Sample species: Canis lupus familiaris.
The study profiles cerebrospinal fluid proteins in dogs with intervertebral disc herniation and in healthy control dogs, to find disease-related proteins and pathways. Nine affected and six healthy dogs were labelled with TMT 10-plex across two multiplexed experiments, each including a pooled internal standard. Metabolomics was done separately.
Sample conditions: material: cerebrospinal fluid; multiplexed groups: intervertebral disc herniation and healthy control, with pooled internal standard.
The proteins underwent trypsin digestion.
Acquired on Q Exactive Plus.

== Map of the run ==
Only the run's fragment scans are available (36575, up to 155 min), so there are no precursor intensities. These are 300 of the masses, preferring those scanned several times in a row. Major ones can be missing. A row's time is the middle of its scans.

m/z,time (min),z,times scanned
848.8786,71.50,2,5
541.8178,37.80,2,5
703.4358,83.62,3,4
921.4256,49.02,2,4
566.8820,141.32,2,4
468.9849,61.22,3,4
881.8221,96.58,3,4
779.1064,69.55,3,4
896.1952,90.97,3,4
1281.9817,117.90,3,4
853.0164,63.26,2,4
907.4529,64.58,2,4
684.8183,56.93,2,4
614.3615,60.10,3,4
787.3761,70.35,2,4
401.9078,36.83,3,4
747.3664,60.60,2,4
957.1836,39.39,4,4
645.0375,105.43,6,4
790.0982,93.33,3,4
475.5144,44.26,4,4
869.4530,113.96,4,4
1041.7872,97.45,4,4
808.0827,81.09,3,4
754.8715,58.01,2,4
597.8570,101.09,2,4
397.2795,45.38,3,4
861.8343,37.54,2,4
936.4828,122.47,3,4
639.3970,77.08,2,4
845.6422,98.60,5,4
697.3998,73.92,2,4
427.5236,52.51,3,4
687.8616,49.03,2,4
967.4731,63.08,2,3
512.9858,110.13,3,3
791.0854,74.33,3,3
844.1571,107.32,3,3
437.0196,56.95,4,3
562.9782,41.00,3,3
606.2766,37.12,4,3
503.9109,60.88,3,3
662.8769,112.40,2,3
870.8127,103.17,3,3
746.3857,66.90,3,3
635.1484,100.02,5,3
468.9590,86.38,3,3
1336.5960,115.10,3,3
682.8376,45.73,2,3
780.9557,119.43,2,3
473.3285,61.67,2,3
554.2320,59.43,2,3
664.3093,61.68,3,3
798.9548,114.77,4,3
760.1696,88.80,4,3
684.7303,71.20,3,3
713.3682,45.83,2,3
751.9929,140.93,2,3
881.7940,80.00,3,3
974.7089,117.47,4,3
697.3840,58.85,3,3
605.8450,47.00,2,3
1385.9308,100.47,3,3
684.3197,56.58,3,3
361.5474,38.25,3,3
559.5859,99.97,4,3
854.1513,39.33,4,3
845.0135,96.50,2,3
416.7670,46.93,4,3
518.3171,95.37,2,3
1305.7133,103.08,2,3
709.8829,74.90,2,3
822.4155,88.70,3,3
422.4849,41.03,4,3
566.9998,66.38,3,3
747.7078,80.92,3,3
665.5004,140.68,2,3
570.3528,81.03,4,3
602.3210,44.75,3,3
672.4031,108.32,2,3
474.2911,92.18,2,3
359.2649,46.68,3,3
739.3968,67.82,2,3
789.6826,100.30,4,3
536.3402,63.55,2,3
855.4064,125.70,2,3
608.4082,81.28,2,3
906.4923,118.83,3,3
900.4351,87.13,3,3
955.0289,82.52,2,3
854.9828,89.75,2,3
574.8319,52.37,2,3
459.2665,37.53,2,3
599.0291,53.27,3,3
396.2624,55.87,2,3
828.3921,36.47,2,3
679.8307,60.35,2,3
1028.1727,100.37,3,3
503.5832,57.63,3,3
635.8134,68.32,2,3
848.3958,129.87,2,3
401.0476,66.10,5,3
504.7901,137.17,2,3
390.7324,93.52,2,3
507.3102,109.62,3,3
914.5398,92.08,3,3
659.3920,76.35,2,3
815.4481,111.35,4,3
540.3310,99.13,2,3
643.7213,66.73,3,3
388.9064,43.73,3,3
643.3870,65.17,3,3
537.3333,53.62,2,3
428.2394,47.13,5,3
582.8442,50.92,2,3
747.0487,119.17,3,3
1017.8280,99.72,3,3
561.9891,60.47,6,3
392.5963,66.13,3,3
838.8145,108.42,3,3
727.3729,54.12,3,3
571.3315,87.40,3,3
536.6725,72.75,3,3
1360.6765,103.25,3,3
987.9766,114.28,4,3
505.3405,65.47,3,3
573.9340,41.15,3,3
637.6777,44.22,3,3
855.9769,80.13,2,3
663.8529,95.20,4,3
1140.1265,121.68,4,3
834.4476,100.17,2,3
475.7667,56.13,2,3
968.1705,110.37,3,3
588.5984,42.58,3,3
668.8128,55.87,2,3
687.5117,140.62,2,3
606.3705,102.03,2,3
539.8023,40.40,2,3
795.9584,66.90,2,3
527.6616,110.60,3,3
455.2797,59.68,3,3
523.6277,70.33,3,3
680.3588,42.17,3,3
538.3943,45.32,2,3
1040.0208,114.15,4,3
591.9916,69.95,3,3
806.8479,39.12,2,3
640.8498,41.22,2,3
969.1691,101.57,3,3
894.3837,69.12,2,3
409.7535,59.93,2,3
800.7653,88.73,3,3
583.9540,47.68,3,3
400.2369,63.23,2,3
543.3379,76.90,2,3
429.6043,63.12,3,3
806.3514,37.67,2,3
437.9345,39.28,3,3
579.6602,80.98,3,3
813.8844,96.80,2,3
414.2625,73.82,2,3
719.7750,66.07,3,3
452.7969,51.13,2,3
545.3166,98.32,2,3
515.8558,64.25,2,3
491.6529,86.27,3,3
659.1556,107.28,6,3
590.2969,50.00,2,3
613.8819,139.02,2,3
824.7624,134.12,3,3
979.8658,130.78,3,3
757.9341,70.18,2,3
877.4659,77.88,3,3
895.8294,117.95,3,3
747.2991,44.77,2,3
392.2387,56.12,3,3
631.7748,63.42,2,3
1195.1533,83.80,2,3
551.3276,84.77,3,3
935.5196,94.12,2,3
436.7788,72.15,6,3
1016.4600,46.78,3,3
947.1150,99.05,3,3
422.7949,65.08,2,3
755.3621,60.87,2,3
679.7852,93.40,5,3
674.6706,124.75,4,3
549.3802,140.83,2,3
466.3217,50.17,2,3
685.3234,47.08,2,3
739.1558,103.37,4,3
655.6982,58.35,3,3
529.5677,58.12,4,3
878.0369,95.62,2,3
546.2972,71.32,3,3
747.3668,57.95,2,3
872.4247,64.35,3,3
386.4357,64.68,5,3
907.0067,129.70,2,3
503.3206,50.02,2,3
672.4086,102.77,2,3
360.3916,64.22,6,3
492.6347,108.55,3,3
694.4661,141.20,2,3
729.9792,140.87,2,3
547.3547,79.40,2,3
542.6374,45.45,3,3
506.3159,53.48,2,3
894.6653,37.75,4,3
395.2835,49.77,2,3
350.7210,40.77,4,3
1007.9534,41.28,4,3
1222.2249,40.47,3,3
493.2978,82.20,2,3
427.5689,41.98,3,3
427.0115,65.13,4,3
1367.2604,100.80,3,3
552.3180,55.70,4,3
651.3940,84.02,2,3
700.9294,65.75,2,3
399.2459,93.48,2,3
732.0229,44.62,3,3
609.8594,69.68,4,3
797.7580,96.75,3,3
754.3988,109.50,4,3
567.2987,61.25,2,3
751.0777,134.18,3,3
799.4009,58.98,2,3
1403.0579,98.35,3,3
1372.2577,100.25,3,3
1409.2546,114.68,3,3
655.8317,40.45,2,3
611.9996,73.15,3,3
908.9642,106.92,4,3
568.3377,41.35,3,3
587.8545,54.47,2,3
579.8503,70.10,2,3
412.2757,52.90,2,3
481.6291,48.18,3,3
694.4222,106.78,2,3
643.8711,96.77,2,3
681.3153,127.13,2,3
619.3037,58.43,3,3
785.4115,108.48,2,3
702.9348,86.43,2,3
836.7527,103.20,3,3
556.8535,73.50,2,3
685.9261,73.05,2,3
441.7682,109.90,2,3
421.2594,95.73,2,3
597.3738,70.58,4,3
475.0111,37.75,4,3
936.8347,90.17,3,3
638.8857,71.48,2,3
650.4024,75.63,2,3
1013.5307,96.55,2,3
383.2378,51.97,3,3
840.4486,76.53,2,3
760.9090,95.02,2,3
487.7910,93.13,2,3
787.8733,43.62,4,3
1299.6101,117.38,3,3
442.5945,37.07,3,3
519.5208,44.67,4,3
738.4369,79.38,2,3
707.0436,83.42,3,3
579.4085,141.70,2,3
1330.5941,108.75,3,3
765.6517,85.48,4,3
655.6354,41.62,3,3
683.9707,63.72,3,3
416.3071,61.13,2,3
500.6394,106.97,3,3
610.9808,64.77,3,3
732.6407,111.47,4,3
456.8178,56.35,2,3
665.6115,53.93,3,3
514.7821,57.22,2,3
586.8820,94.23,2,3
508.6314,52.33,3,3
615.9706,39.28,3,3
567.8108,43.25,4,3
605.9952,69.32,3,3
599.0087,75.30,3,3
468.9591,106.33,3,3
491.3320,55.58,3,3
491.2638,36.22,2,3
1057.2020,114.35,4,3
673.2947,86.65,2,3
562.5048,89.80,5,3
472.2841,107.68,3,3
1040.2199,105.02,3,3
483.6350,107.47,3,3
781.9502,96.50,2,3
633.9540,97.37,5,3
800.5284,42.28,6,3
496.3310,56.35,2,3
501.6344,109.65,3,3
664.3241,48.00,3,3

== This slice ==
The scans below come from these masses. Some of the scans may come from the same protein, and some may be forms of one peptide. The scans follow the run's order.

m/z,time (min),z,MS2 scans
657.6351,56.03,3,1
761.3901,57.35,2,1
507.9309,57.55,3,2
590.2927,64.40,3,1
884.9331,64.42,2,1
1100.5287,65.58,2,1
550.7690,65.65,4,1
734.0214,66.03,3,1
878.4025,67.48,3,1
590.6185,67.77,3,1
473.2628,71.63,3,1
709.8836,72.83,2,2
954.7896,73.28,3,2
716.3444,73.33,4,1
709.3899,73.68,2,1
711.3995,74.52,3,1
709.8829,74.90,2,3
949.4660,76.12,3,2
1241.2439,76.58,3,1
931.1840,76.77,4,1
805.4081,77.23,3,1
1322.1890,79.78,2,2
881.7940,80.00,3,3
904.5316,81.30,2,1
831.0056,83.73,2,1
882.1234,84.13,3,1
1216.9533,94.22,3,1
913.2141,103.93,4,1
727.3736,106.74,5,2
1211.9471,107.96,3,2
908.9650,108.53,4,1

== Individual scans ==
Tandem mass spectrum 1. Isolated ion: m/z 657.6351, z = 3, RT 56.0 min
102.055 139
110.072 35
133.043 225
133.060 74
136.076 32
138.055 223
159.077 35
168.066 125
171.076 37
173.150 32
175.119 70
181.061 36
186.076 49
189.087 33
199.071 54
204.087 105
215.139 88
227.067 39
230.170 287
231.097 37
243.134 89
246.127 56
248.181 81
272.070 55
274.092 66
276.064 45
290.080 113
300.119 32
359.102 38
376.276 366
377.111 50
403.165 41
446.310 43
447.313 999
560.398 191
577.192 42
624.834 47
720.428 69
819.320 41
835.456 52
Likeliest peptide: IEC(cam)ESAESTEDC(cam)IAK(tmt), confident
From: Serotransferrin (INHCA, A0A8C0TKF4)
Explained peaks: 102.055 (immonium E), 133.043 (immonium C(cam)), 159.077 (int(SA)), 171.076 (int(ST-H2O)), 189.087 (int(ST)), 215.139 (a_2), 230.170 (tag ion), 231.097 (int(TE)), 243.134 (b_2), 272.070 (int(EC(cam)-H2O)), 276.064 (int(DC(cam))), 290.080 (int(EC(cam))), 359.102 (int(C(cam)ES-H2O)), 376.276 (y_1), 377.111 (int(C(cam)ES)), 403.165 (b_3), 447.313 (y_2), 560.398 (y_3), 720.428 (y_4), 819.320 (b_7), 835.456 (y_5)

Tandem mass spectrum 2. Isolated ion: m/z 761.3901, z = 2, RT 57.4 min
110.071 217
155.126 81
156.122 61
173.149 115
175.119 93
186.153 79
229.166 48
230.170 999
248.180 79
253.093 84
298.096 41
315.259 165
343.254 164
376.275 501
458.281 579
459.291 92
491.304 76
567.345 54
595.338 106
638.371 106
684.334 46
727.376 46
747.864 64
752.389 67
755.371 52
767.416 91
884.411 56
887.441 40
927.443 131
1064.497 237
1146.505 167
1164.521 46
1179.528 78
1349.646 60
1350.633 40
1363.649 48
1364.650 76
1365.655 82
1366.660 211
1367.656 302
Likeliest peptide: (tmt)-IN(deam)HC(cam)EFDK(tmt), confident
From: Serotransferrin (INHCA, A0A8C0TKF4)
Explained peaks: 110.071 (immonium H), 230.170 (tag ion), 253.093 (int(N(deam)H)), 298.096 (int(HC(cam))), 315.259 (a_1), 343.254 (b_1), 376.275 (y_1), 458.281 (b_2), 491.304 (y_2), 567.345 (a_3), 595.338 (b_3), 638.371 (y_3), 727.376 (a_4), 752.389 (precursor-H2O++), 755.371 (b_4), 767.416 (y_4), 884.411 (b_5), 927.443 (y_5), 1064.497 (y_6), 1146.505 (b_7), 1179.528 (y_7)

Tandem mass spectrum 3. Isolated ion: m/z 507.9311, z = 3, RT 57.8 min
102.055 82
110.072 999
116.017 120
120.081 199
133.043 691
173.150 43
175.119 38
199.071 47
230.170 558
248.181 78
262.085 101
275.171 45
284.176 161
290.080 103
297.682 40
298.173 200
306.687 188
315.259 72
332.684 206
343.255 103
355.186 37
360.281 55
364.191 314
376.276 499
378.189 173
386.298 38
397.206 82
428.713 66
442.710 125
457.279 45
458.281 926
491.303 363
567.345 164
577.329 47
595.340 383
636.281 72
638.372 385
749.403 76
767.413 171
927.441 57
The same neutral mass as scan 2, in a different charge state and at about the same time. Shared peaks include that scan's b_1, b_2, b_3, y_1, y_2, y_3, y_4 and y_5.
Likeliest peptide: (tmt)-IN(deam)HC(cam)EFDK(tmt), confident
From: Serotransferrin (INHCA, A0A8C0TKF4)
Explained peaks: 102.055 (immonium E), 110.072 (immonium H), 120.081 (immonium F), 133.043 (immonium C(cam)), 230.170 (tag ion), 262.085 (int(C(cam)E-CO)), 290.080 (int(C(cam)E)), 298.173 (b_3++), 315.259 (a_1), 343.255 (b_1), 376.276 (y_1), 378.189 (b_4++), 442.710 (b_5++), 458.281 (b_2), 491.303 (y_2), 567.345 (a_3), 577.329 (b_3-H2O), 595.340 (b_3), 638.372 (y_3), 749.403 (y_4-H2O), 767.413 (y_4), 927.441 (y_5)

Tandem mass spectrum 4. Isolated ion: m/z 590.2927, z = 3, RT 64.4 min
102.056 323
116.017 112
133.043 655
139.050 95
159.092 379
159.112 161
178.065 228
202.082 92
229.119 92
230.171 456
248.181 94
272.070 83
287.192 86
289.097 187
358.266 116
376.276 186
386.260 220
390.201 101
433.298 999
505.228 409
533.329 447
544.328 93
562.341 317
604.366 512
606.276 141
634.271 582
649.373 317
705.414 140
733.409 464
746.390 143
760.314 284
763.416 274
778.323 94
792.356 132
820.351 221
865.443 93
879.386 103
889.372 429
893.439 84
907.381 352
Likeliest peptide: (tmt)-C(cam)DEWSVNSEGK(tmt), confident
From: Serotransferrin (INHCA, A0A8C0TKF4)
Explained peaks: 102.056 (immonium E), 133.043 (immonium C(cam)), 159.092 (immonium W), 202.082 (int(NS)), 230.171 (tag ion), 358.266 (y_1-H2O), 376.276 (y_1), 390.201 (b_1), 433.298 (y_2), 505.228 (b_2), 544.328 (y_3-H2O), 562.341 (y_3), 606.276 (a_3), 634.271 (b_3), 649.373 (y_4), 746.390 (y_5-NH3), 763.416 (y_5), 792.356 (a_4), 820.351 (b_4), 879.386 (a_5), 889.372 (b_5-H2O), 907.381 (b_5)

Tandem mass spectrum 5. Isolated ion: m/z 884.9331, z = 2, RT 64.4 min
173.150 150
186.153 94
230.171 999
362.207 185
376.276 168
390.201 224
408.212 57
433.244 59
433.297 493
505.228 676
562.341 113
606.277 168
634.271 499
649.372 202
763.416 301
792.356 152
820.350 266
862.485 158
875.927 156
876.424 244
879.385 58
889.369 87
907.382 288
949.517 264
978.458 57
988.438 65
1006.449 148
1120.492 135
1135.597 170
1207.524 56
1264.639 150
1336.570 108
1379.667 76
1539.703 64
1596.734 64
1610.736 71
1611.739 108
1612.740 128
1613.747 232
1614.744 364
The same neutral mass as scan 4, at another charge and at about the same time. The peaks in common include scan 4's b_3, b_4, b_5, y_1, y_2, y_3, y_4 and y_5.
Likeliest peptide: (tmt)-C(cam)DEWSVNSEGK(tmt), confident
From: Serotransferrin (INHCA, A0A8C0TKF4)
Explained peaks: 230.171 (tag ion), 362.207 (a_1), 376.276 (y_1), 390.201 (b_1), 433.297 (y_2), 505.228 (b_2), 562.341 (y_3), 606.277 (a_3), 634.271 (b_3), 649.372 (y_4), 763.416 (y_5), 792.356 (a_4), 820.350 (b_4), 862.485 (y_6), 875.927 (precursor-H2O++), 876.424 (precursor-NH3++), 879.385 (a_5), 889.369 (b_5-H2O), 907.382 (b_5), 949.517 (y_7), 978.458 (a_6), 988.438 (b_6-H2O), 1006.449 (b_6), 1120.492 (b_7), 1135.597 (y_8), 1207.524 (b_8), 1264.639 (y_9), 1336.570 (b_9), 1379.667 (y_10)

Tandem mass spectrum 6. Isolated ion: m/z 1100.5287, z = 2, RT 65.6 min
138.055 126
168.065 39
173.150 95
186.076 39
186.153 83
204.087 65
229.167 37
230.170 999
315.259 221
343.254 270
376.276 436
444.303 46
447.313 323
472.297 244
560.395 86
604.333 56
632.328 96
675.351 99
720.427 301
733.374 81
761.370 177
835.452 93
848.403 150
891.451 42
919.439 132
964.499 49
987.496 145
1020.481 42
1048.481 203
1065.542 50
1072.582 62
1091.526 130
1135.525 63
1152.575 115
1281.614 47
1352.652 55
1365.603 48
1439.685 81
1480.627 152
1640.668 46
Against scan 1, this peptide measures about 229.16 Da heavier. Shared peaks include that scan's y_1, y_2, y_3, y_4 and y_5. Moved by the same mass: that scan's b_2 to 472.297, b_3 to 632.328, b_7 to 1048.481.
Likeliest peptide: (tmt)-IEC(cam)ESAESTEDC(cam)IAK(tmt), confident
From: Serotransferrin (INHCA, A0A8C0TKF4)
Explained peaks: 230.170 (tag ion), 315.259 (a_1), 343.254 (b_1), 376.276 (y_1), 444.303 (a_2), 447.313 (y_2), 472.297 (b_2), 560.395 (y_3), 604.333 (a_3), 632.328 (b_3), 720.427 (y_4), 733.374 (a_4), 761.370 (b_4), 835.452 (y_5), 848.403 (b_5), 919.439 (b_6), 964.499 (y_6), 1020.481 (a_7), 1048.481 (b_7), 1065.542 (y_7), 1091.526 (precursor-H2O++), 1152.575 (y_8), 1281.614 (y_9), 1352.652 (y_10), 1365.603 (b_10), 1439.685 (y_11), 1480.627 (b_11), 1640.668 (b_12)

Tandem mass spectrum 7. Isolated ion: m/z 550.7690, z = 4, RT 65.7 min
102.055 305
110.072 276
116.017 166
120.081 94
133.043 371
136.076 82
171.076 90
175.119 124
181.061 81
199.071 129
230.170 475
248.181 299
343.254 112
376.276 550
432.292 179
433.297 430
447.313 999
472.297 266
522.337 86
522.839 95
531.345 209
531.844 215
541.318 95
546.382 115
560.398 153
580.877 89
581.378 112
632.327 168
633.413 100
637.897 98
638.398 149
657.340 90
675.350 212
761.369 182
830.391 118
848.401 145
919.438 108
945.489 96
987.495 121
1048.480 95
Same neutral mass as scan 6, in a different charge state and at about the same time. Recurring here: that scan's b_3, b_4, b_5, b_6, b_7, y_1, y_2 and y_3.
Likeliest peptide: (tmt)-IEC(cam)ESAESTEDC(cam)IAK(tmt), confident
From: Serotransferrin (INHCA, A0A8C0TKF4)
Explained peaks: 102.055 (immonium E), 133.043 (immonium C(cam)), 230.170 (tag ion), 343.254 (b_1), 376.276 (y_1), 447.313 (y_2), 472.297 (b_2), 560.398 (y_3), 632.327 (b_3), 761.369 (b_4), 830.391 (b_5-H2O), 848.401 (b_5), 919.438 (b_6), 1048.480 (b_7)

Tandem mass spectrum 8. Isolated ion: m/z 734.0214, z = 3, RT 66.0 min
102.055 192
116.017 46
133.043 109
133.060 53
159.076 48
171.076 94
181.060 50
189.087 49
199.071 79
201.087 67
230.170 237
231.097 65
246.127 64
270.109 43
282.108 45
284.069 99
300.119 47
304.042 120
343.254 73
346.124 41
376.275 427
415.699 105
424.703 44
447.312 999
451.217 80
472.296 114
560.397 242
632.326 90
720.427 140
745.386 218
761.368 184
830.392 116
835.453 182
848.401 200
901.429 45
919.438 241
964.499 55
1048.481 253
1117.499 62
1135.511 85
Same neutral mass as scan 6, in a different charge state and at about the same time. Shared peaks include that scan's b_6, b_7, y_1, y_2, y_3, y_4, y_5 and y_6.
Likeliest peptide: (tmt)-IEC(cam)ESAESTEDC(cam)IAK(tmt), confident
From: Serotransferrin (INHCA, A0A8C0TKF4)
Explained peaks: 102.055 (immonium E), 133.043 (immonium C(cam)), 159.076 (int(SA)), 171.076 (int(ST-H2O)), 189.087 (int(ST)), 201.087 (int(AE)), 230.170 (tag ion), 231.097 (int(TE)), 343.254 (b_1), 346.124 (int(TED)), 376.275 (y_1), 447.312 (y_2), 472.296 (b_2), 560.397 (y_3), 632.326 (b_3), 720.427 (y_4), 761.368 (b_4), 830.392 (b_5-H2O), 835.453 (y_5), 848.401 (b_5), 901.429 (b_6-H2O), 919.438 (b_6), 964.499 (y_6), 1048.481 (b_7), 1117.499 (b_8-H2O), 1135.511 (b_8)

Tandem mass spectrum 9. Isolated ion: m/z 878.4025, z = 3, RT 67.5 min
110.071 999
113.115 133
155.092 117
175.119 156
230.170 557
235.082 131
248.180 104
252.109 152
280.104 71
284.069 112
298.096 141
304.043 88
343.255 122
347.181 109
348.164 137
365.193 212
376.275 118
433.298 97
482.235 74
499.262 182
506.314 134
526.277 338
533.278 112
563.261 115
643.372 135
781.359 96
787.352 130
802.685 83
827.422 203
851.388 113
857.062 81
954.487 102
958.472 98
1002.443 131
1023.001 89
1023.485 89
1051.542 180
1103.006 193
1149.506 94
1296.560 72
Likeliest peptide: INHC(cam)EFDK(tmt)FFSQGC(cam)AP(ox)GSMR, tentative / INHC(cam)EFDK(tmt)FFSQGC(cam)APGSM(ox)R, doubtful
The fragments leave the site open.
From: Serotransferrin (INHCA, A0A8C0TKF4), if the peptide is right
Explained peaks (best match): 110.071 (immonium H), 175.119 (y_1), 230.170 (tag ion), 347.181 (b_3-H2O), 348.164 (b_3-NH3), 365.193 (b_3), 563.261 (y_5)

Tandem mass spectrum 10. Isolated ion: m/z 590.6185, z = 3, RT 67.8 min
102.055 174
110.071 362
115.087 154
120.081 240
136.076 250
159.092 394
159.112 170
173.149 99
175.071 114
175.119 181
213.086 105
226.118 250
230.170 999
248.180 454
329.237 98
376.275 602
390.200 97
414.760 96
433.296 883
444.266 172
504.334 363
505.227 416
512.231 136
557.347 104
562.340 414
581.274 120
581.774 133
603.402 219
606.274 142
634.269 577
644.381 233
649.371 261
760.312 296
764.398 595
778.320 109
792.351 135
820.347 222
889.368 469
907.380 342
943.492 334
Relative to scan 4, the neutral mass is about 0.98 Da heavier. Shared peaks include that scan's b_2, b_3, b_4, b_5, y_1, y_2, y_3 and y_4. Moved by the same mass: scan 4's y_5 to 764.398.
Likeliest peptide: (tmt)-C(cam)DEWSVN(deam)SEGK(tmt), confident
From: Serotransferrin (INHCA, A0A8C0TKF4)
Explained peaks: 102.055 (immonium E), 159.092 (immonium W), 230.170 (tag ion), 376.275 (y_1), 390.200 (b_1), 433.296 (y_2), 505.227 (b_2), 562.340 (y_3), 606.274 (a_3), 634.269 (b_3), 649.371 (y_4), 764.398 (y_5), 792.351 (a_4), 820.347 (b_4), 889.368 (b_5-H2O), 907.380 (b_5)

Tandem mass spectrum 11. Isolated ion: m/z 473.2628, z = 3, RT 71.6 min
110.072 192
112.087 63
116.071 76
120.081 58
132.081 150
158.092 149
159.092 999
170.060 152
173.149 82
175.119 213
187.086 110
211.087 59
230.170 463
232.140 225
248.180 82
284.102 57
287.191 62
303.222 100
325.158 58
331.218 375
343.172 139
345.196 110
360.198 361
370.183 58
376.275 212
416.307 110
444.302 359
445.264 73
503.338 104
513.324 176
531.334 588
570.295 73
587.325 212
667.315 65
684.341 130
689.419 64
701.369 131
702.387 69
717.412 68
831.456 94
Likeliest peptide: (tmt)-TISWNNLQGR, confident
From: Serotransferrin (INHCA, A0A8C0TKF4)
Explained peaks: 112.087 (immonium R-NH3), 158.092 (y_1-NH3), 159.092 (immonium W), 175.119 (y_1), 230.170 (tag ion), 232.140 (y_2), 303.222 (a_1), 331.218 (b_1), 343.172 (y_3-NH3), 360.198 (y_3), 416.307 (a_2), 444.302 (b_2), 503.338 (a_3), 513.324 (b_3-H2O), 531.334 (b_3), 570.295 (y_5-NH3), 587.325 (y_5), 684.341 (y_6-NH3), 689.419 (a_4), 701.369 (y_6), 717.412 (b_4), 831.456 (b_5)

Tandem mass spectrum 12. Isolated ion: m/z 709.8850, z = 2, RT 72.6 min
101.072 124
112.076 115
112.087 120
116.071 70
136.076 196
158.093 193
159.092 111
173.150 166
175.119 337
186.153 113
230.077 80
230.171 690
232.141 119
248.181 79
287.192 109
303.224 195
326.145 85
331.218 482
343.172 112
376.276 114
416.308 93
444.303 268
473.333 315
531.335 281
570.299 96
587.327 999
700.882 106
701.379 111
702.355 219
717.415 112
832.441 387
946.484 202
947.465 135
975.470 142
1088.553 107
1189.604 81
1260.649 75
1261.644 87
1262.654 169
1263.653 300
Compared with scan 11, the neutral mass is about 0.99 Da heavier. Shared peaks include that scan's b_1, b_2, b_3, b_4, y_1, y_2 and y_5. Shifted by that mass: that scan's b_5 to 832.441, y_6 to 702.355.
Likeliest peptide: (tmt)-TISWN(deam)NLQGR, confident
From: Serotransferrin (INHCA, A0A8C0TKF4)
Explained peaks: 101.072 (immonium Q), 112.087 (immonium R-NH3), 158.093 (y_1-NH3), 159.092 (immonium W), 175.119 (y_1), 230.077 (int(N(deam)N)), 230.171 (tag ion), 232.141 (y_2), 303.224 (a_1), 331.218 (b_1), 343.172 (y_3-NH3), 416.308 (a_2), 444.303 (b_2), 531.335 (b_3), 570.299 (y_5-NH3), 587.327 (y_5), 700.882 (precursor-H2O++), 701.379 (precursor-H2O++ 13C), 702.355 (y_6), 717.415 (b_4), 832.441 (b_5), 946.484 (b_6), 975.470 (y_8), 1088.553 (y_9)

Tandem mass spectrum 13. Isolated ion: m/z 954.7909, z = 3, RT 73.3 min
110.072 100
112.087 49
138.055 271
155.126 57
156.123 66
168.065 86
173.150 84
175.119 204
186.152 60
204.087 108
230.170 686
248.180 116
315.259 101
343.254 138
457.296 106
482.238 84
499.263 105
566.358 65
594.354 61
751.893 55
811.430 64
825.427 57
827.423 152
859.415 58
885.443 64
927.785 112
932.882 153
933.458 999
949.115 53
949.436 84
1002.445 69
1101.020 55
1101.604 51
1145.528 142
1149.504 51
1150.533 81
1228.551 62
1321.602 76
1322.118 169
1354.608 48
Likeliest peptide: (tmt)-INHC(cam)EFDK(tmt)FFSQGC(cam)APGSM(ox)R, fairly confident
From: Serotransferrin (INHCA, A0A8C0TKF4)
Explained peaks: 110.072 (immonium H), 112.087 (immonium R-NH3), 175.119 (y_1), 230.170 (tag ion), 315.259 (a_1), 343.254 (b_1), 457.296 (b_2), 499.263 (y_5-CH4SO), 566.358 (a_3), 594.354 (b_3), 751.893 (b_8++), 825.427 (b_9++), 827.423 (y_13-CH4SO++), 859.415 (y_13++), 933.458 (precursor-CH4SO+++), 949.115 (precursor-NH3+++), 1002.445 (y_10-CH4SO), 1145.528 (b_7), 1149.504 (y_11-CH4SO)

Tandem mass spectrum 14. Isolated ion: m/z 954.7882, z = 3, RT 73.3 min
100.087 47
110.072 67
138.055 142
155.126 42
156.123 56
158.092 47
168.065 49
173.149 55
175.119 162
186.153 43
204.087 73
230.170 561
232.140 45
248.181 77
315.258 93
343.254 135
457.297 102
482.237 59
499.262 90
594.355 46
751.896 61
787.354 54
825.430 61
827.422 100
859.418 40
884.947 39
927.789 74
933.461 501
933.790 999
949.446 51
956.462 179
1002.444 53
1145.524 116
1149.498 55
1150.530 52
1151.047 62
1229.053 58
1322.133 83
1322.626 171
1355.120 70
The same precursor as scan 13 and at about the same time. Shared peaks include scan 13's b_1, b_2, b_3, b_7, b_8++, b_9++, y_1 and y_13++.
Likeliest peptide: (tmt)-INHC(cam)EFDK(tmt)FFSQGC(cam)APGSM(ox)R, leaning / (tmt)-INHC(cam)EFDK(tmt)FFSQGC(cam)AP(ox)GSMR, doubtful
The fragments leave the site open.
From: Serotransferrin (INHCA, A0A8C0TKF4)
Explained peaks (best match): 110.072 (immonium H), 158.092 (y_1-NH3), 175.119 (y_1), 230.170 (tag ion), 315.258 (a_1), 343.254 (b_1), 457.297 (b_2), 499.262 (y_5-CH4SO), 594.355 (b_3), 751.896 (b_8++), 787.354 (y_8-CH4SO), 825.430 (b_9++), 827.422 (y_13-CH4SO++), 859.418 (y_13++), 933.461 (precursor-CH4SO+++), 933.790 (precursor-CH4SO+++ 13C), 1002.444 (y_10-CH4SO), 1145.524 (b_7)

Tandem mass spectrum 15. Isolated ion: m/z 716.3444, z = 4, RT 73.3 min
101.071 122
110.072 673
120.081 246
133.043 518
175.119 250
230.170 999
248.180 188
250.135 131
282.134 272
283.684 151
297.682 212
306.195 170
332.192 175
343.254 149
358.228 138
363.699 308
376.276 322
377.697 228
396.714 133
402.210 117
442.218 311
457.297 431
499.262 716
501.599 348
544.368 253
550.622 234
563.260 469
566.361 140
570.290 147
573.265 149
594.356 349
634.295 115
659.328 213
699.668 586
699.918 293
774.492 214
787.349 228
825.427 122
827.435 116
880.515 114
The same neutral mass as scan 13, in a different charge state and at about the same time. Shared peaks include that scan's b_1, b_2, b_3, b_9++ and y_1.
Likeliest peptide: (tmt)-INHC(cam)EFDK(tmt)FFSQGC(cam)APGSM(ox)R, fairly confident
From: Serotransferrin (INHCA, A0A8C0TKF4)
Explained peaks: 101.071 (immonium Q), 110.072 (immonium H), 120.081 (immonium F), 133.043 (immonium C(cam)), 175.119 (y_1), 230.170 (tag ion), 250.135 (y_5-CH4SO++), 282.134 (y_5++), 297.682 (b_3++), 343.254 (b_1), 377.697 (b_4++), 402.210 (y_4-CH4SO), 442.218 (b_5++), 457.297 (b_2), 499.262 (y_5-CH4SO), 501.599 (b_8+++), 550.622 (b_9+++), 563.260 (y_5), 566.361 (a_3), 573.265 (b_7++), 594.356 (b_3), 634.295 (y_6), 787.349 (y_8-CH4SO), 825.427 (b_9++)

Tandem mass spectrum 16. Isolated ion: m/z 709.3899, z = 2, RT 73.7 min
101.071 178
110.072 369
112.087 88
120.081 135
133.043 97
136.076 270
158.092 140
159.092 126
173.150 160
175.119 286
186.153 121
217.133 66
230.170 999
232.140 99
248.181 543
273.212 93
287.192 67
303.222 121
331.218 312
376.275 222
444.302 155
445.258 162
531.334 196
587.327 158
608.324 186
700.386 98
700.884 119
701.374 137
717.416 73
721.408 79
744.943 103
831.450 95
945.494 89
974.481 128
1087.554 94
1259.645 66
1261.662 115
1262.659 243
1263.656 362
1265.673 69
Same neutral mass as scan 11, at another charge, but 2 min later. Recurring here: that scan's b_2, b_3, b_4, b_5, y_1, y_2, y_5 and y_6.
Likeliest peptide: (tmt)-TISWNNLQGR, confident
From: Serotransferrin (INHCA, A0A8C0TKF4)
Explained peaks: 101.071 (immonium Q), 112.087 (immonium R-NH3), 158.092 (y_1-NH3), 159.092 (immonium W), 175.119 (y_1), 230.170 (tag ion), 232.140 (y_2), 303.222 (a_1), 331.218 (b_1), 444.302 (b_2), 531.334 (b_3), 587.327 (y_5), 700.386 (precursor-H2O++), 700.884 (precursor-NH3++), 701.374 (y_6), 717.416 (b_4), 831.450 (b_5), 945.494 (b_6), 974.481 (y_8), 1087.554 (y_9)

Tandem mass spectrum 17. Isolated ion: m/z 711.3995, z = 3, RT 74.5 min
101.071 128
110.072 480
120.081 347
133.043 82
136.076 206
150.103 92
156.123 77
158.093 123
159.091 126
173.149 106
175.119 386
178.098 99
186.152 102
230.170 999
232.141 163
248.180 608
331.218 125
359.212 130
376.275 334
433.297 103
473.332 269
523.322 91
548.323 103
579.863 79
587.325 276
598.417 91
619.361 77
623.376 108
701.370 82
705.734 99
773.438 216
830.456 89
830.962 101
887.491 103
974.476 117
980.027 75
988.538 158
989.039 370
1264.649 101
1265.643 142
Relative to scan 11, this peptide measures about 714.41 Da heavier. The peaks in common include that scan's y_1, y_2 and y_6.
Likeliest peptide: (tmt)-ELDK(tmt)TISWNNLQGR, confident
From: Serotransferrin (INHCA, A0A8C0TKF4)
Explained peaks: 101.071 (immonium Q), 158.093 (y_1-NH3), 159.091 (immonium W), 175.119 (y_1), 230.170 (tag ion), 232.141 (y_2), 331.218 (a_1), 359.212 (b_1), 523.322 (b_5++), 579.863 (b_6++), 587.325 (b_3), 623.376 (b_7++), 701.370 (y_6), 705.734 (precursor-NH3+++), 773.438 (b_9++), 830.456 (b_10++), 830.962 (y_12++), 887.491 (y_13++), 974.476 (y_8)

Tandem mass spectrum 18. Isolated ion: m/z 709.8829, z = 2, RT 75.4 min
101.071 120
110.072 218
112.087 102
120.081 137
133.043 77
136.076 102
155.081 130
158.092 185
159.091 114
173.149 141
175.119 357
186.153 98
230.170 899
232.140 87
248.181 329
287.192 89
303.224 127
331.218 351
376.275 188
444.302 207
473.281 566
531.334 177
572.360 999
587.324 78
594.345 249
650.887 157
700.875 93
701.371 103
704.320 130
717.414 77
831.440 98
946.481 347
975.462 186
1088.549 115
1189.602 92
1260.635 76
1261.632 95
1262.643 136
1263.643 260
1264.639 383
The same precursor as scan 12, but 3 min later. A modification may sit on another residue here, which would move the fragments between the two sites. Recurring here: scan 12's b_2, b_3, b_4, b_6, y_1, y_2, y_8 and y_9.
Likeliest peptide: (tmt)-TISWNN(deam)LQGR, leaning / (tmt)-TISWN(deam)NLQGR, doubtful
The fragments leave the site open.
From: Serotransferrin (INHCA, A0A8C0TKF4)
Explained peaks (best match): 101.071 (immonium Q), 112.087 (immonium R-NH3), 158.092 (y_1-NH3), 159.091 (immonium W), 175.119 (y_1), 230.170 (tag ion), 232.140 (y_2), 303.224 (a_1), 331.218 (b_1), 444.302 (b_2), 473.281 (y_4), 531.334 (b_3), 700.875 (precursor-H2O++), 701.371 (precursor-NH3++), 717.414 (b_4), 946.481 (b_6), 975.462 (y_8), 1088.549 (y_9)

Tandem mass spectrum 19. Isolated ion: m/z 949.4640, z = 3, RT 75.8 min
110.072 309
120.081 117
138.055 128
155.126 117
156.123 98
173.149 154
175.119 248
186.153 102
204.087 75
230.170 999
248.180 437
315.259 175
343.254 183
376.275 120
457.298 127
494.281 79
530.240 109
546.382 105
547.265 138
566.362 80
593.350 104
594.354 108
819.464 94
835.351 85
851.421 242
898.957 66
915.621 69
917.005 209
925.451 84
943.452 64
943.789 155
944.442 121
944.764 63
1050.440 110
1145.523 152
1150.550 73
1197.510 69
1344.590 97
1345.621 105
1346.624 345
Compared with scan 15, this peptide measures about 15.98 Da lighter. Recurring here: that scan's b_1, b_2, b_3 and y_1.
Likeliest peptide: (tmt)-INHC(cam)EFDK(tmt)FFSQGC(cam)APGSMR, fairly confident
From: Serotransferrin (INHCA, A0A8C0TKF4)
Explained peaks: 110.072 (immonium H), 120.081 (immonium F), 175.119 (y_1), 230.170 (tag ion), 315.259 (a_1), 343.254 (b_1), 457.298 (b_2), 530.240 (y_5-NH3), 547.265 (y_5), 566.362 (a_3), 594.354 (b_3), 835.351 (y_8), 851.421 (y_13++), 898.957 (b_10++), 943.452 (precursor-H2O+++), 943.789 (precursor-NH3+++), 1050.440 (y_10), 1145.523 (b_7), 1150.550 (b_15++), 1197.510 (y_11), 1344.590 (y_12)

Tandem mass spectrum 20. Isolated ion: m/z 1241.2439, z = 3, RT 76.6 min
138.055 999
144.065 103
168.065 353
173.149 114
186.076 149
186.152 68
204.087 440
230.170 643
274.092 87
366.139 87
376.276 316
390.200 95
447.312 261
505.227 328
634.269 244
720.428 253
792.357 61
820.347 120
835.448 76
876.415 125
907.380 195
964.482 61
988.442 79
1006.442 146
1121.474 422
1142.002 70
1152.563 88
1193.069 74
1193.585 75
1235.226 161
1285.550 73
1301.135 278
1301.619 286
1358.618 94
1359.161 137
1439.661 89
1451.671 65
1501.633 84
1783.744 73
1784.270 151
Compared with scan 10, the neutral mass is about 1951.88 Da heavier. Shared peaks include scan 10's b_1, b_2, b_3, b_4, b_5 and y_1.
Likeliest peptide: (tmt)-C(cam)DEWSVN(deam)SEGK(tmt)IEC(cam)ESAESTEDC(cam)IAK(tmt), confident
From: Serotransferrin (INHCA, A0A8C0TKF4)
Explained peaks: 230.170 (tag ion), 376.276 (y_1), 390.200 (b_1), 447.312 (y_2), 505.227 (b_2), 634.269 (b_3), 720.428 (y_4), 820.347 (b_4), 835.448 (y_5), 876.415 (b_11++), 907.380 (b_5), 964.482 (y_6), 988.442 (b_6-H2O), 1006.442 (b_6), 1121.474 (b_7), 1142.002 (b_15++), 1152.563 (y_8), 1193.069 (y_17++), 1235.226 (precursor-H2O+++), 1285.550 (b_18++), 1301.135 (y_19++), 1358.618 (y_20++), 1439.661 (y_11), 1451.671 (y_22++), 1501.633 (b_22++)

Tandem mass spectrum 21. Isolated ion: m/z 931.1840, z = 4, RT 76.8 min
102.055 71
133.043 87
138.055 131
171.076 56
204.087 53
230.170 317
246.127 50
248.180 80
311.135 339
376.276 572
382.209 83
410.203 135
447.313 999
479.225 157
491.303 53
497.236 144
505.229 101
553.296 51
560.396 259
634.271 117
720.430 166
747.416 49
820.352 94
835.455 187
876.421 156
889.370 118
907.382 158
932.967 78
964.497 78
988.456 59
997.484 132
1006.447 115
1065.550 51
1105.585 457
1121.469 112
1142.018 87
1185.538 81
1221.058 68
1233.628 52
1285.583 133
The same neutral mass as scan 20, in a different charge state and at about the same time. The peaks in common include that scan's b_7, b_11++, b_15++, y_1, y_2, y_4, y_5 and y_6.
Likeliest peptide: (tmt)-C(cam)DEWSVN(deam)SEGK(tmt)IEC(cam)ESAESTEDC(cam)IAK(tmt), confident
From: Serotransferrin (INHCA, A0A8C0TKF4)
Explained peaks: 102.055 (immonium E), 133.043 (immonium C(cam)), 230.170 (tag ion), 376.276 (y_1), 447.313 (y_2), 505.229 (b_2), 560.396 (y_3), 634.271 (b_3), 720.430 (y_4), 820.352 (b_4), 835.455 (y_5), 876.421 (b_11++), 889.370 (b_5-H2O), 907.382 (b_5), 932.967 (b_12++), 964.497 (y_6), 997.484 (b_13++), 1006.447 (b_6), 1065.550 (y_7), 1121.469 (b_7), 1142.018 (b_15++), 1185.538 (b_16++), 1221.058 (b_17++), 1285.583 (b_18++)

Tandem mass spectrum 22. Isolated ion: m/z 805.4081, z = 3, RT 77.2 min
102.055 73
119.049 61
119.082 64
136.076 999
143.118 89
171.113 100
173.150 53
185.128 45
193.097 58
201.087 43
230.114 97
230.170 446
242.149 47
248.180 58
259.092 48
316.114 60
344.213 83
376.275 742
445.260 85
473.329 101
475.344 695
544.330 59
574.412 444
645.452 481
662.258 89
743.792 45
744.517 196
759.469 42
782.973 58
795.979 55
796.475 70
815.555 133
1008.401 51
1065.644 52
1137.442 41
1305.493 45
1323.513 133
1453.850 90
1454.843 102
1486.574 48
Likeliest peptide: TQGSTC(cam)SNTAEEGYLAVAVVK(tmt), confident
From: Serotransferrin (INHCA, A0A8C0TKF4)
Explained peaks: 102.055 (immonium E), 136.076 (immonium Y), 143.118 (int(AV-CO)), 171.113 (int(AV)), 185.128 (int(LA)), 201.087 (int(AE)), 230.114 (b_2), 230.170 (tag ion), 242.149 (int(AVA)), 259.092 (int(EE)), 316.114 (int(EEG)), 376.275 (y_1), 475.344 (y_2), 574.412 (y_3), 645.452 (y_4), 744.517 (y_5), 815.555 (y_6), 1008.401 (b_10), 1137.442 (b_11), 1305.493 (b_13-H2O), 1323.513 (b_13), 1486.574 (b_14)

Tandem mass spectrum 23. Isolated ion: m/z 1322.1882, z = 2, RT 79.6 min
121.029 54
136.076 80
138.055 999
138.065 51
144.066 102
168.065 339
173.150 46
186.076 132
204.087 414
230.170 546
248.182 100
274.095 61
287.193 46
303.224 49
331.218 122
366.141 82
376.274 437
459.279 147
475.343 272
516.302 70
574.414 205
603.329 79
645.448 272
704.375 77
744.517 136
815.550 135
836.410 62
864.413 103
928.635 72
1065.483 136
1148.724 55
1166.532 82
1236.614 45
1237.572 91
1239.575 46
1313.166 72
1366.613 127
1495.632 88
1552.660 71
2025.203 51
Compared with scan 22, this peptide measures about 229.16 Da heavier. Recurring here: scan 22's y_1, y_2, y_3, y_4, y_5 and y_6. Shifted by that mass: scan 22's b_2 to 459.279, b_10 to 1237.572, b_11 to 1366.613, b_13 to 1552.660.
Likeliest peptide: (tmt)-TQGSTC(cam)SNTAEEGYLAVAVVK(tmt), confident
From: Serotransferrin (INHCA, A0A8C0TKF4)
Explained peaks: 136.076 (immonium Y), 230.170 (tag ion), 303.224 (a_1), 331.218 (b_1), 376.274 (y_1), 459.279 (b_2), 475.343 (y_2), 516.302 (b_3), 574.414 (y_3), 603.329 (b_4), 645.448 (y_4), 704.375 (b_5), 744.517 (y_5), 815.550 (y_6), 836.410 (a_6), 864.413 (b_6), 928.635 (y_7), 1065.483 (b_8), 1148.724 (y_9), 1166.532 (b_9), 1237.572 (b_10), 1313.166 (precursor-H2O++), 1366.613 (b_11), 1495.632 (b_12), 1552.660 (b_13)

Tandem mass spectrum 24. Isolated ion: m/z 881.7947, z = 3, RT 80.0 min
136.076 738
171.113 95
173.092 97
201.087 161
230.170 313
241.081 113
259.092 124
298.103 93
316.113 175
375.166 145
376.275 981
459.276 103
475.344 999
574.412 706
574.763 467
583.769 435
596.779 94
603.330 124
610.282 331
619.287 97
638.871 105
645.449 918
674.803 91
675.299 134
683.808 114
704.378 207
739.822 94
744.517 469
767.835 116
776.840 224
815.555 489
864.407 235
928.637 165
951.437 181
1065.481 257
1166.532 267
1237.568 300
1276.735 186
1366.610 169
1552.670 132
Same neutral mass as scan 23, at another charge and at about the same time. Recurring here: that scan's b_13, y_1, y_2, y_3, y_4, y_5, y_6 and y_7.
Likeliest peptide: (tmt)-TQGSTC(cam)SNTAEEGYLAVAVVK(tmt), confident
From: Serotransferrin (INHCA, A0A8C0TKF4)
Explained peaks: 136.076 (immonium Y), 171.113 (int(AV)), 173.092 (int(TA)), 201.087 (int(AE)), 230.170 (tag ion), 241.081 (int(EE-H2O)), 259.092 (int(EE)), 298.103 (int(EEG-H2O)), 316.113 (int(EEG)), 376.275 (y_1), 459.276 (b_2), 475.344 (y_2), 574.412 (y_3), 603.330 (b_4), 645.449 (y_4), 704.378 (b_5), 744.517 (y_5), 815.555 (y_6), 864.407 (b_6), 928.637 (y_7), 951.437 (b_7), 1065.481 (b_8), 1166.532 (b_9), 1237.568 (b_10), 1366.610 (b_11), 1552.670 (b_13)

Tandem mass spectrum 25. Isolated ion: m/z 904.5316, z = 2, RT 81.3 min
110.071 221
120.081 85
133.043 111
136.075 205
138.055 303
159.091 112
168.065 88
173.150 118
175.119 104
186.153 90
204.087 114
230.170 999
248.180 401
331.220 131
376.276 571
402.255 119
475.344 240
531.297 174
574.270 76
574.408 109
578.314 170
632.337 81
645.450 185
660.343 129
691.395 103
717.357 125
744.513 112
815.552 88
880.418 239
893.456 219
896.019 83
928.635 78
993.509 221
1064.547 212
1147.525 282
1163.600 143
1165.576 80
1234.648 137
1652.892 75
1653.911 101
Against scan 22, the neutral mass is about 606.15 Da lighter. The peaks in common include that scan's y_1, y_2, y_3, y_4, y_5 and y_6. Shifted by that mass: scan 22's b_10 to 402.255 (b_2 here), b_11 to 531.297 (b_3 here), b_13 to 717.357 (b_5 here), b_14 to 880.418 (b_6 here).
Likeliest peptide: (tmt)-TAEEGYLAVAVVK(tmt), confident
From: Serotransferrin (INHCA, A0A8C0TKF4)
Explained peaks: 136.075 (immonium Y), 230.170 (tag ion), 331.220 (b_1), 376.276 (y_1), 402.255 (b_2), 475.344 (y_2), 531.297 (b_3), 574.408 (y_3), 645.450 (y_4), 660.343 (b_4), 717.357 (b_5), 744.513 (y_5), 815.552 (y_6), 880.418 (b_6), 896.019 (precursor-NH3++), 928.635 (y_7), 993.509 (b_7), 1064.547 (b_8), 1163.600 (b_9), 1234.648 (b_10)

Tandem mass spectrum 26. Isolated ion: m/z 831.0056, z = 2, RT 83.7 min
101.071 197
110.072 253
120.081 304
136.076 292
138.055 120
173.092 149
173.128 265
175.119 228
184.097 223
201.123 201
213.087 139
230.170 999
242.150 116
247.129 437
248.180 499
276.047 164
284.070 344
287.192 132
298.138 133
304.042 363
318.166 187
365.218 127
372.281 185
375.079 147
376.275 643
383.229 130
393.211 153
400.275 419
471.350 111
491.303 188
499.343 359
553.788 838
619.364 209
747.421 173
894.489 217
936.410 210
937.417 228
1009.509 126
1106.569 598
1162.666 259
Likeliest peptide: (tmt)-GLVPVLAENYK(tmt), tentative
From: Serotransferrin (INHCA, A0A8C0TKF4), if the peptide is right
Explained peaks: 136.076 (immonium Y), 230.170 (tag ion), 287.192 (b_1), 372.281 (a_2), 376.275 (y_1), 400.275 (b_2), 471.350 (a_3), 499.343 (b_3), 1162.666 (y_8)

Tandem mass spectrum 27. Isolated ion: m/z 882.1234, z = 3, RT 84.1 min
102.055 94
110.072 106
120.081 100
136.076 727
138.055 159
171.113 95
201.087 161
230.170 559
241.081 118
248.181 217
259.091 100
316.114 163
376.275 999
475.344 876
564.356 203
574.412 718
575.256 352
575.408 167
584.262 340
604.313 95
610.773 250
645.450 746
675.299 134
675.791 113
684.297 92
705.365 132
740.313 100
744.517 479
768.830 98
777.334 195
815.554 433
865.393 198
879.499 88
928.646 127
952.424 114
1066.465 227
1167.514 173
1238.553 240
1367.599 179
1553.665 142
Compared with scan 24, this peptide measures about 0.99 Da heavier. Recurring here: that scan's y_1, y_2, y_3, y_4, y_5, y_6 and y_7. Moved by the same mass: that scan's b_4 to 604.313, b_5 to 705.365, b_6 to 865.393, b_7 to 952.424, b_8 to 1066.465.
Likeliest peptide: (tmt)-TQ(deam)GSTC(cam)SNTAEEGYLAVAVVK(tmt), fairly confident
From: Serotransferrin (INHCA, A0A8C0TKF4)
Explained peaks: 102.055 (immonium E), 136.076 (immonium Y), 171.113 (int(AV)), 201.087 (int(AE)), 230.170 (tag ion), 241.081 (int(EE-H2O)), 259.091 (int(EE)), 316.114 (int(EEG)), 376.275 (y_1), 475.344 (y_2), 574.412 (y_3), 604.313 (b_4), 645.450 (y_4), 705.365 (b_5), 744.517 (y_5), 815.554 (y_6), 865.393 (b_6), 928.646 (y_7), 952.424 (b_7), 1066.465 (b_8), 1167.514 (b_9), 1238.553 (b_10), 1367.599 (b_11), 1553.665 (b_13)

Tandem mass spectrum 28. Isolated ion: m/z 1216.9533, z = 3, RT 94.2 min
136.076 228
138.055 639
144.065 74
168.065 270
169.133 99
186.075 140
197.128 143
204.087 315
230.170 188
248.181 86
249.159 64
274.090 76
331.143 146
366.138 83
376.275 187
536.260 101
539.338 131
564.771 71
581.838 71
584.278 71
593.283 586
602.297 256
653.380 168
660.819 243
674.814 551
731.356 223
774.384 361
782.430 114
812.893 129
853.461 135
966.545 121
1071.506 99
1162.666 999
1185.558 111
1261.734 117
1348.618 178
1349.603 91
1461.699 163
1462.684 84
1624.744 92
Likeliest peptide: (tmt)-GEADAM(ox)SLDGGYIYIAGQC(cam)GLVPVLAENYK(tmt), fairly confident
From: Serotransferrin (INHCA, A0A8C0TKF4)
Explained peaks: 136.076 (immonium Y), 230.170 (tag ion), 331.143 (int(C(cam)GL)), 376.275 (y_1), 539.338 (y_2), 581.838 (y_8++), 602.297 (b_4), 653.380 (y_3), 782.430 (y_4), 853.461 (y_5), 966.545 (y_6), 1162.666 (y_8), 1185.558 (b_11-CH4SO), 1261.734 (y_9), 1348.618 (b_12-CH4SO), 1461.699 (b_13-CH4SO)

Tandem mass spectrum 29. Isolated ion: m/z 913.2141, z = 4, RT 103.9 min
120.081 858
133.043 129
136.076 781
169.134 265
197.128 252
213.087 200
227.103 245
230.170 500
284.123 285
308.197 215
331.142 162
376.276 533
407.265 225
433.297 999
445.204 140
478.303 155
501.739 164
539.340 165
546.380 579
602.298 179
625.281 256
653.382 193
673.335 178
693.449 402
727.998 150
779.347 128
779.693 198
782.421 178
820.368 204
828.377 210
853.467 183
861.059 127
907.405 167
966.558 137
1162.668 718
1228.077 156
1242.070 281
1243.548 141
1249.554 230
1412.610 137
Likeliest peptide: (tmt)-GEADAM(ox)SLDGGYIYIAGQC(cam)GLVPVLAENYK(tmt) selected as M+1, fairly confident
From: Serotransferrin (INHCA, A0A8C0TKF4)
Explained peaks: 133.043 (immonium C(cam)), 136.076 (immonium Y), 230.170 (tag ion), 331.142 (int(C(cam)GL)), 376.276 (y_1), 539.340 (y_2), 602.298 (b_4), 653.382 (y_3), 673.335 (b_5), 782.421 (y_4), 820.368 (b_6), 853.467 (y_5), 907.405 (b_7), 966.558 (y_6), 1162.668 (y_8), 1249.554 (b_11), 1412.610 (b_12)

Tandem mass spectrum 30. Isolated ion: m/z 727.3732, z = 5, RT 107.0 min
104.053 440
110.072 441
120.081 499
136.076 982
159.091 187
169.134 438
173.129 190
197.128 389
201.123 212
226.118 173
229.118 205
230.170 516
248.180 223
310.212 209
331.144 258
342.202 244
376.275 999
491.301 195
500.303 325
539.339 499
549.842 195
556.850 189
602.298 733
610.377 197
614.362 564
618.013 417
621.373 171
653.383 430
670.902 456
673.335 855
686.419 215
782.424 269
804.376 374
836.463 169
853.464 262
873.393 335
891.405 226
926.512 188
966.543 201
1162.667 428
Compared with scan 28, this peptide measures about 16.01 Da lighter. Recurring here: that scan's b_4, y_1, y_2, y_3, y_4, y_5, y_6 and y_8.
Likeliest peptide: (tmt)-GEADAMSLDGGYIYIAGQC(cam)GLVPVLAENYK(tmt), fairly confident
From: Serotransferrin (INHCA, A0A8C0TKF4)
Explained peaks: 104.053 (immonium M), 136.076 (immonium Y), 169.134 (int(VP-CO)), 173.129 (int(SL-CO)), 197.128 (int(VP)), 201.123 (int(SL)), 229.118 (int(LD)), 230.170 (tag ion), 310.212 (int(LVP)), 331.144 (int(C(cam)GL)), 376.275 (y_1), 539.339 (y_2), 602.298 (b_4), 653.383 (y_3), 673.335 (b_5), 782.424 (y_4), 804.376 (b_6), 853.464 (y_5), 873.393 (b_7-H2O), 891.405 (b_7), 966.543 (y_6), 1162.667 (y_8)

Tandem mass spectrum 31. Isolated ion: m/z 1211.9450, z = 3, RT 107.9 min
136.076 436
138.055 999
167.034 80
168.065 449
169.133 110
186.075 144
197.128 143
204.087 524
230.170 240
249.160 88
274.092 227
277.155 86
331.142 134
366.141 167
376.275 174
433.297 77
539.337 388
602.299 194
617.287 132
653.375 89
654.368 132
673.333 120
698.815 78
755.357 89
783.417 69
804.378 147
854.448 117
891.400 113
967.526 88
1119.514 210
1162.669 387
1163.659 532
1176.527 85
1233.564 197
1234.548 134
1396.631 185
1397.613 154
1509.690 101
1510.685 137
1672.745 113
Relative to scan 30, the neutral mass is about 0.98 Da heavier. The peaks in common include that scan's b_4, b_5, b_6, b_7, y_1 and y_2. Shifted by that mass: scan 30's y_3 to 654.368, y_4 to 783.417, y_5 to 854.448, y_6 to 967.526, y_8 to 1163.659.
Likeliest peptide: (tmt)-GEADAMSLDGGYIYIAGQC(cam)GLVPVLAEN(deam)YK(tmt), confident
From: Serotransferrin (INHCA, A0A8C0TKF4)
Explained peaks: 136.076 (immonium Y), 169.133 (int(VP-CO)), 197.128 (int(VP)), 230.170 (tag ion), 249.160 (int(YI-CO)), 277.155 (int(YI)), 331.142 (int(C(cam)GL)), 376.275 (y_1), 539.337 (y_2), 602.299 (b_4), 654.368 (y_3), 673.333 (b_5), 783.417 (y_4), 804.378 (b_6), 854.448 (y_5), 891.400 (b_7), 967.526 (y_6), 1119.514 (b_9), 1163.659 (y_8), 1176.527 (b_10), 1233.564 (b_11), 1396.631 (b_12), 1509.690 (b_13), 1510.685 (b_13 13C), 1672.745 (b_14)

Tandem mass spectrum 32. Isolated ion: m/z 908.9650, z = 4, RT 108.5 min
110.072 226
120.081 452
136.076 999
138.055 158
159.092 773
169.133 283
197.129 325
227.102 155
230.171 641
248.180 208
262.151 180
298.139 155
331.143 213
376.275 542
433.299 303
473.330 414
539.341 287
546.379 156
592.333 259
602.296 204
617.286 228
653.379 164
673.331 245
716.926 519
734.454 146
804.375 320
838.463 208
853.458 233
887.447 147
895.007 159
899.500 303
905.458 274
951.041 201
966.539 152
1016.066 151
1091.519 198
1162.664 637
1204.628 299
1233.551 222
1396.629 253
Same neutral mass as scan 30, at another charge, but 2 min later. Shared peaks include scan 30's b_5, b_6, y_1, y_2, y_3, y_5, y_6 and y_8.
Likeliest peptide: (tmt)-GEADAMSLDGGYIYIAGQC(cam)GLVPVLAENYK(tmt), fairly confident
From: Serotransferrin (INHCA, A0A8C0TKF4)
Explained peaks: 136.076 (immonium Y), 230.171 (tag ion), 331.143 (int(C(cam)GL)), 376.275 (y_1), 539.341 (y_2), 602.296 (b_4), 653.379 (y_3), 673.331 (b_5), 804.375 (b_6), 853.458 (y_5), 966.539 (y_6), 1162.664 (y_8), 1233.551 (b_11), 1396.629 (b_12)

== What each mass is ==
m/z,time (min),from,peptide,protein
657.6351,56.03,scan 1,IEC(cam)ESAESTEDC(cam)IAK(tmt),INHCA
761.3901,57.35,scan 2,(tmt)-IN(deam)HC(cam)EFDK(tmt),INHCA
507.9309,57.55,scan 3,(tmt)-IN(deam)HC(cam)EFDK(tmt),INHCA
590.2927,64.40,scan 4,(tmt)-C(cam)DEWSVNSEGK(tmt),INHCA
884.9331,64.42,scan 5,(tmt)-C(cam)DEWSVNSEGK(tmt),INHCA
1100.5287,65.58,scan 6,(tmt)-IEC(cam)ESAESTEDC(cam)IAK(tmt),INHCA
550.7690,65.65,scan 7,(tmt)-IEC(cam)ESAESTEDC(cam)IAK(tmt),INHCA
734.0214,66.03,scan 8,(tmt)-IEC(cam)ESAESTEDC(cam)IAK(tmt),INHCA
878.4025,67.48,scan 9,INHC(cam)EFDK(tmt)FFSQGC(cam)AP(ox)GSMR (only a guess),"INHCA, if the peptide is right"
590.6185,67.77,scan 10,(tmt)-C(cam)DEWSVN(deam)SEGK(tmt),INHCA
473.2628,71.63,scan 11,(tmt)-TISWNNLQGR,INHCA
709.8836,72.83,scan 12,(tmt)-TISWN(deam)NLQGR,INHCA
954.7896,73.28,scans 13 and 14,(tmt)-INHC(cam)EFDK(tmt)FFSQGC(cam)APGSM(ox)R,INHCA
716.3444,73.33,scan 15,(tmt)-INHC(cam)EFDK(tmt)FFSQGC(cam)APGSM(ox)R,INHCA
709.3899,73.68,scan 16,(tmt)-TISWNNLQGR,INHCA
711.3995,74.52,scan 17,(tmt)-ELDK(tmt)TISWNNLQGR,INHCA
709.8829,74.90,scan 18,(tmt)-TISWNN(deam)LQGR (site uncertain),INHCA
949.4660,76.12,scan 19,(tmt)-INHC(cam)EFDK(tmt)FFSQGC(cam)APGSMR,INHCA
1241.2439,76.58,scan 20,(tmt)-C(cam)DEWSVN(deam)SEGK(tmt)IEC(cam)ESAESTEDC(cam)IAK(tmt),INHCA
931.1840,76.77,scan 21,(tmt)-C(cam)DEWSVN(deam)SEGK(tmt)IEC(cam)ESAESTEDC(cam)IAK(tmt),INHCA
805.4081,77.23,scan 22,TQGSTC(cam)SNTAEEGYLAVAVVK(tmt),INHCA
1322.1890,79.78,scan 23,(tmt)-TQGSTC(cam)SNTAEEGYLAVAVVK(tmt),INHCA
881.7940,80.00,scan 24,(tmt)-TQGSTC(cam)SNTAEEGYLAVAVVK(tmt),INHCA
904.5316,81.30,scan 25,(tmt)-TAEEGYLAVAVVK(tmt),INHCA
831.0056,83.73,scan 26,(tmt)-GLVPVLAENYK(tmt) (only a guess),"INHCA, if the peptide is right"
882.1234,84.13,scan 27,(tmt)-TQ(deam)GSTC(cam)SNTAEEGYLAVAVVK(tmt),INHCA
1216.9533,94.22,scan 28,(tmt)-GEADAM(ox)SLDGGYIYIAGQC(cam)GLVPVLAENYK(tmt),INHCA
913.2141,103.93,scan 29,(tmt)-GEADAM(ox)SLDGGYIYIAGQC(cam)GLVPVLAENYK(tmt) selected as M+1,INHCA
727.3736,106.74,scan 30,(tmt)-GEADAMSLDGGYIYIAGQC(cam)GLVPVLAENYK(tmt),INHCA
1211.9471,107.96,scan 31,(tmt)-GEADAMSLDGGYIYIAGQC(cam)GLVPVLAEN(deam)YK(tmt),INHCA
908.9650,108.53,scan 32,(tmt)-GEADAMSLDGGYIYIAGQC(cam)GLVPVLAENYK(tmt),INHCA

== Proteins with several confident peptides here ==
- Scans 1, 2, 3, 4, 5, 6, 7, 8, 10, 11, 12, 13, 14, 15, 16, 17, 18, 19, 20, 21, 22, 23, 24, 25, 27, 28, 29, 30, 31 and 32: 10 peptides of Serotransferrin (INHCA, A0A8C0TKF4). These scans cover residues 428-453, 457-521 and 545-564 of its 756 residues. Scans 9 and 26 may belong here too.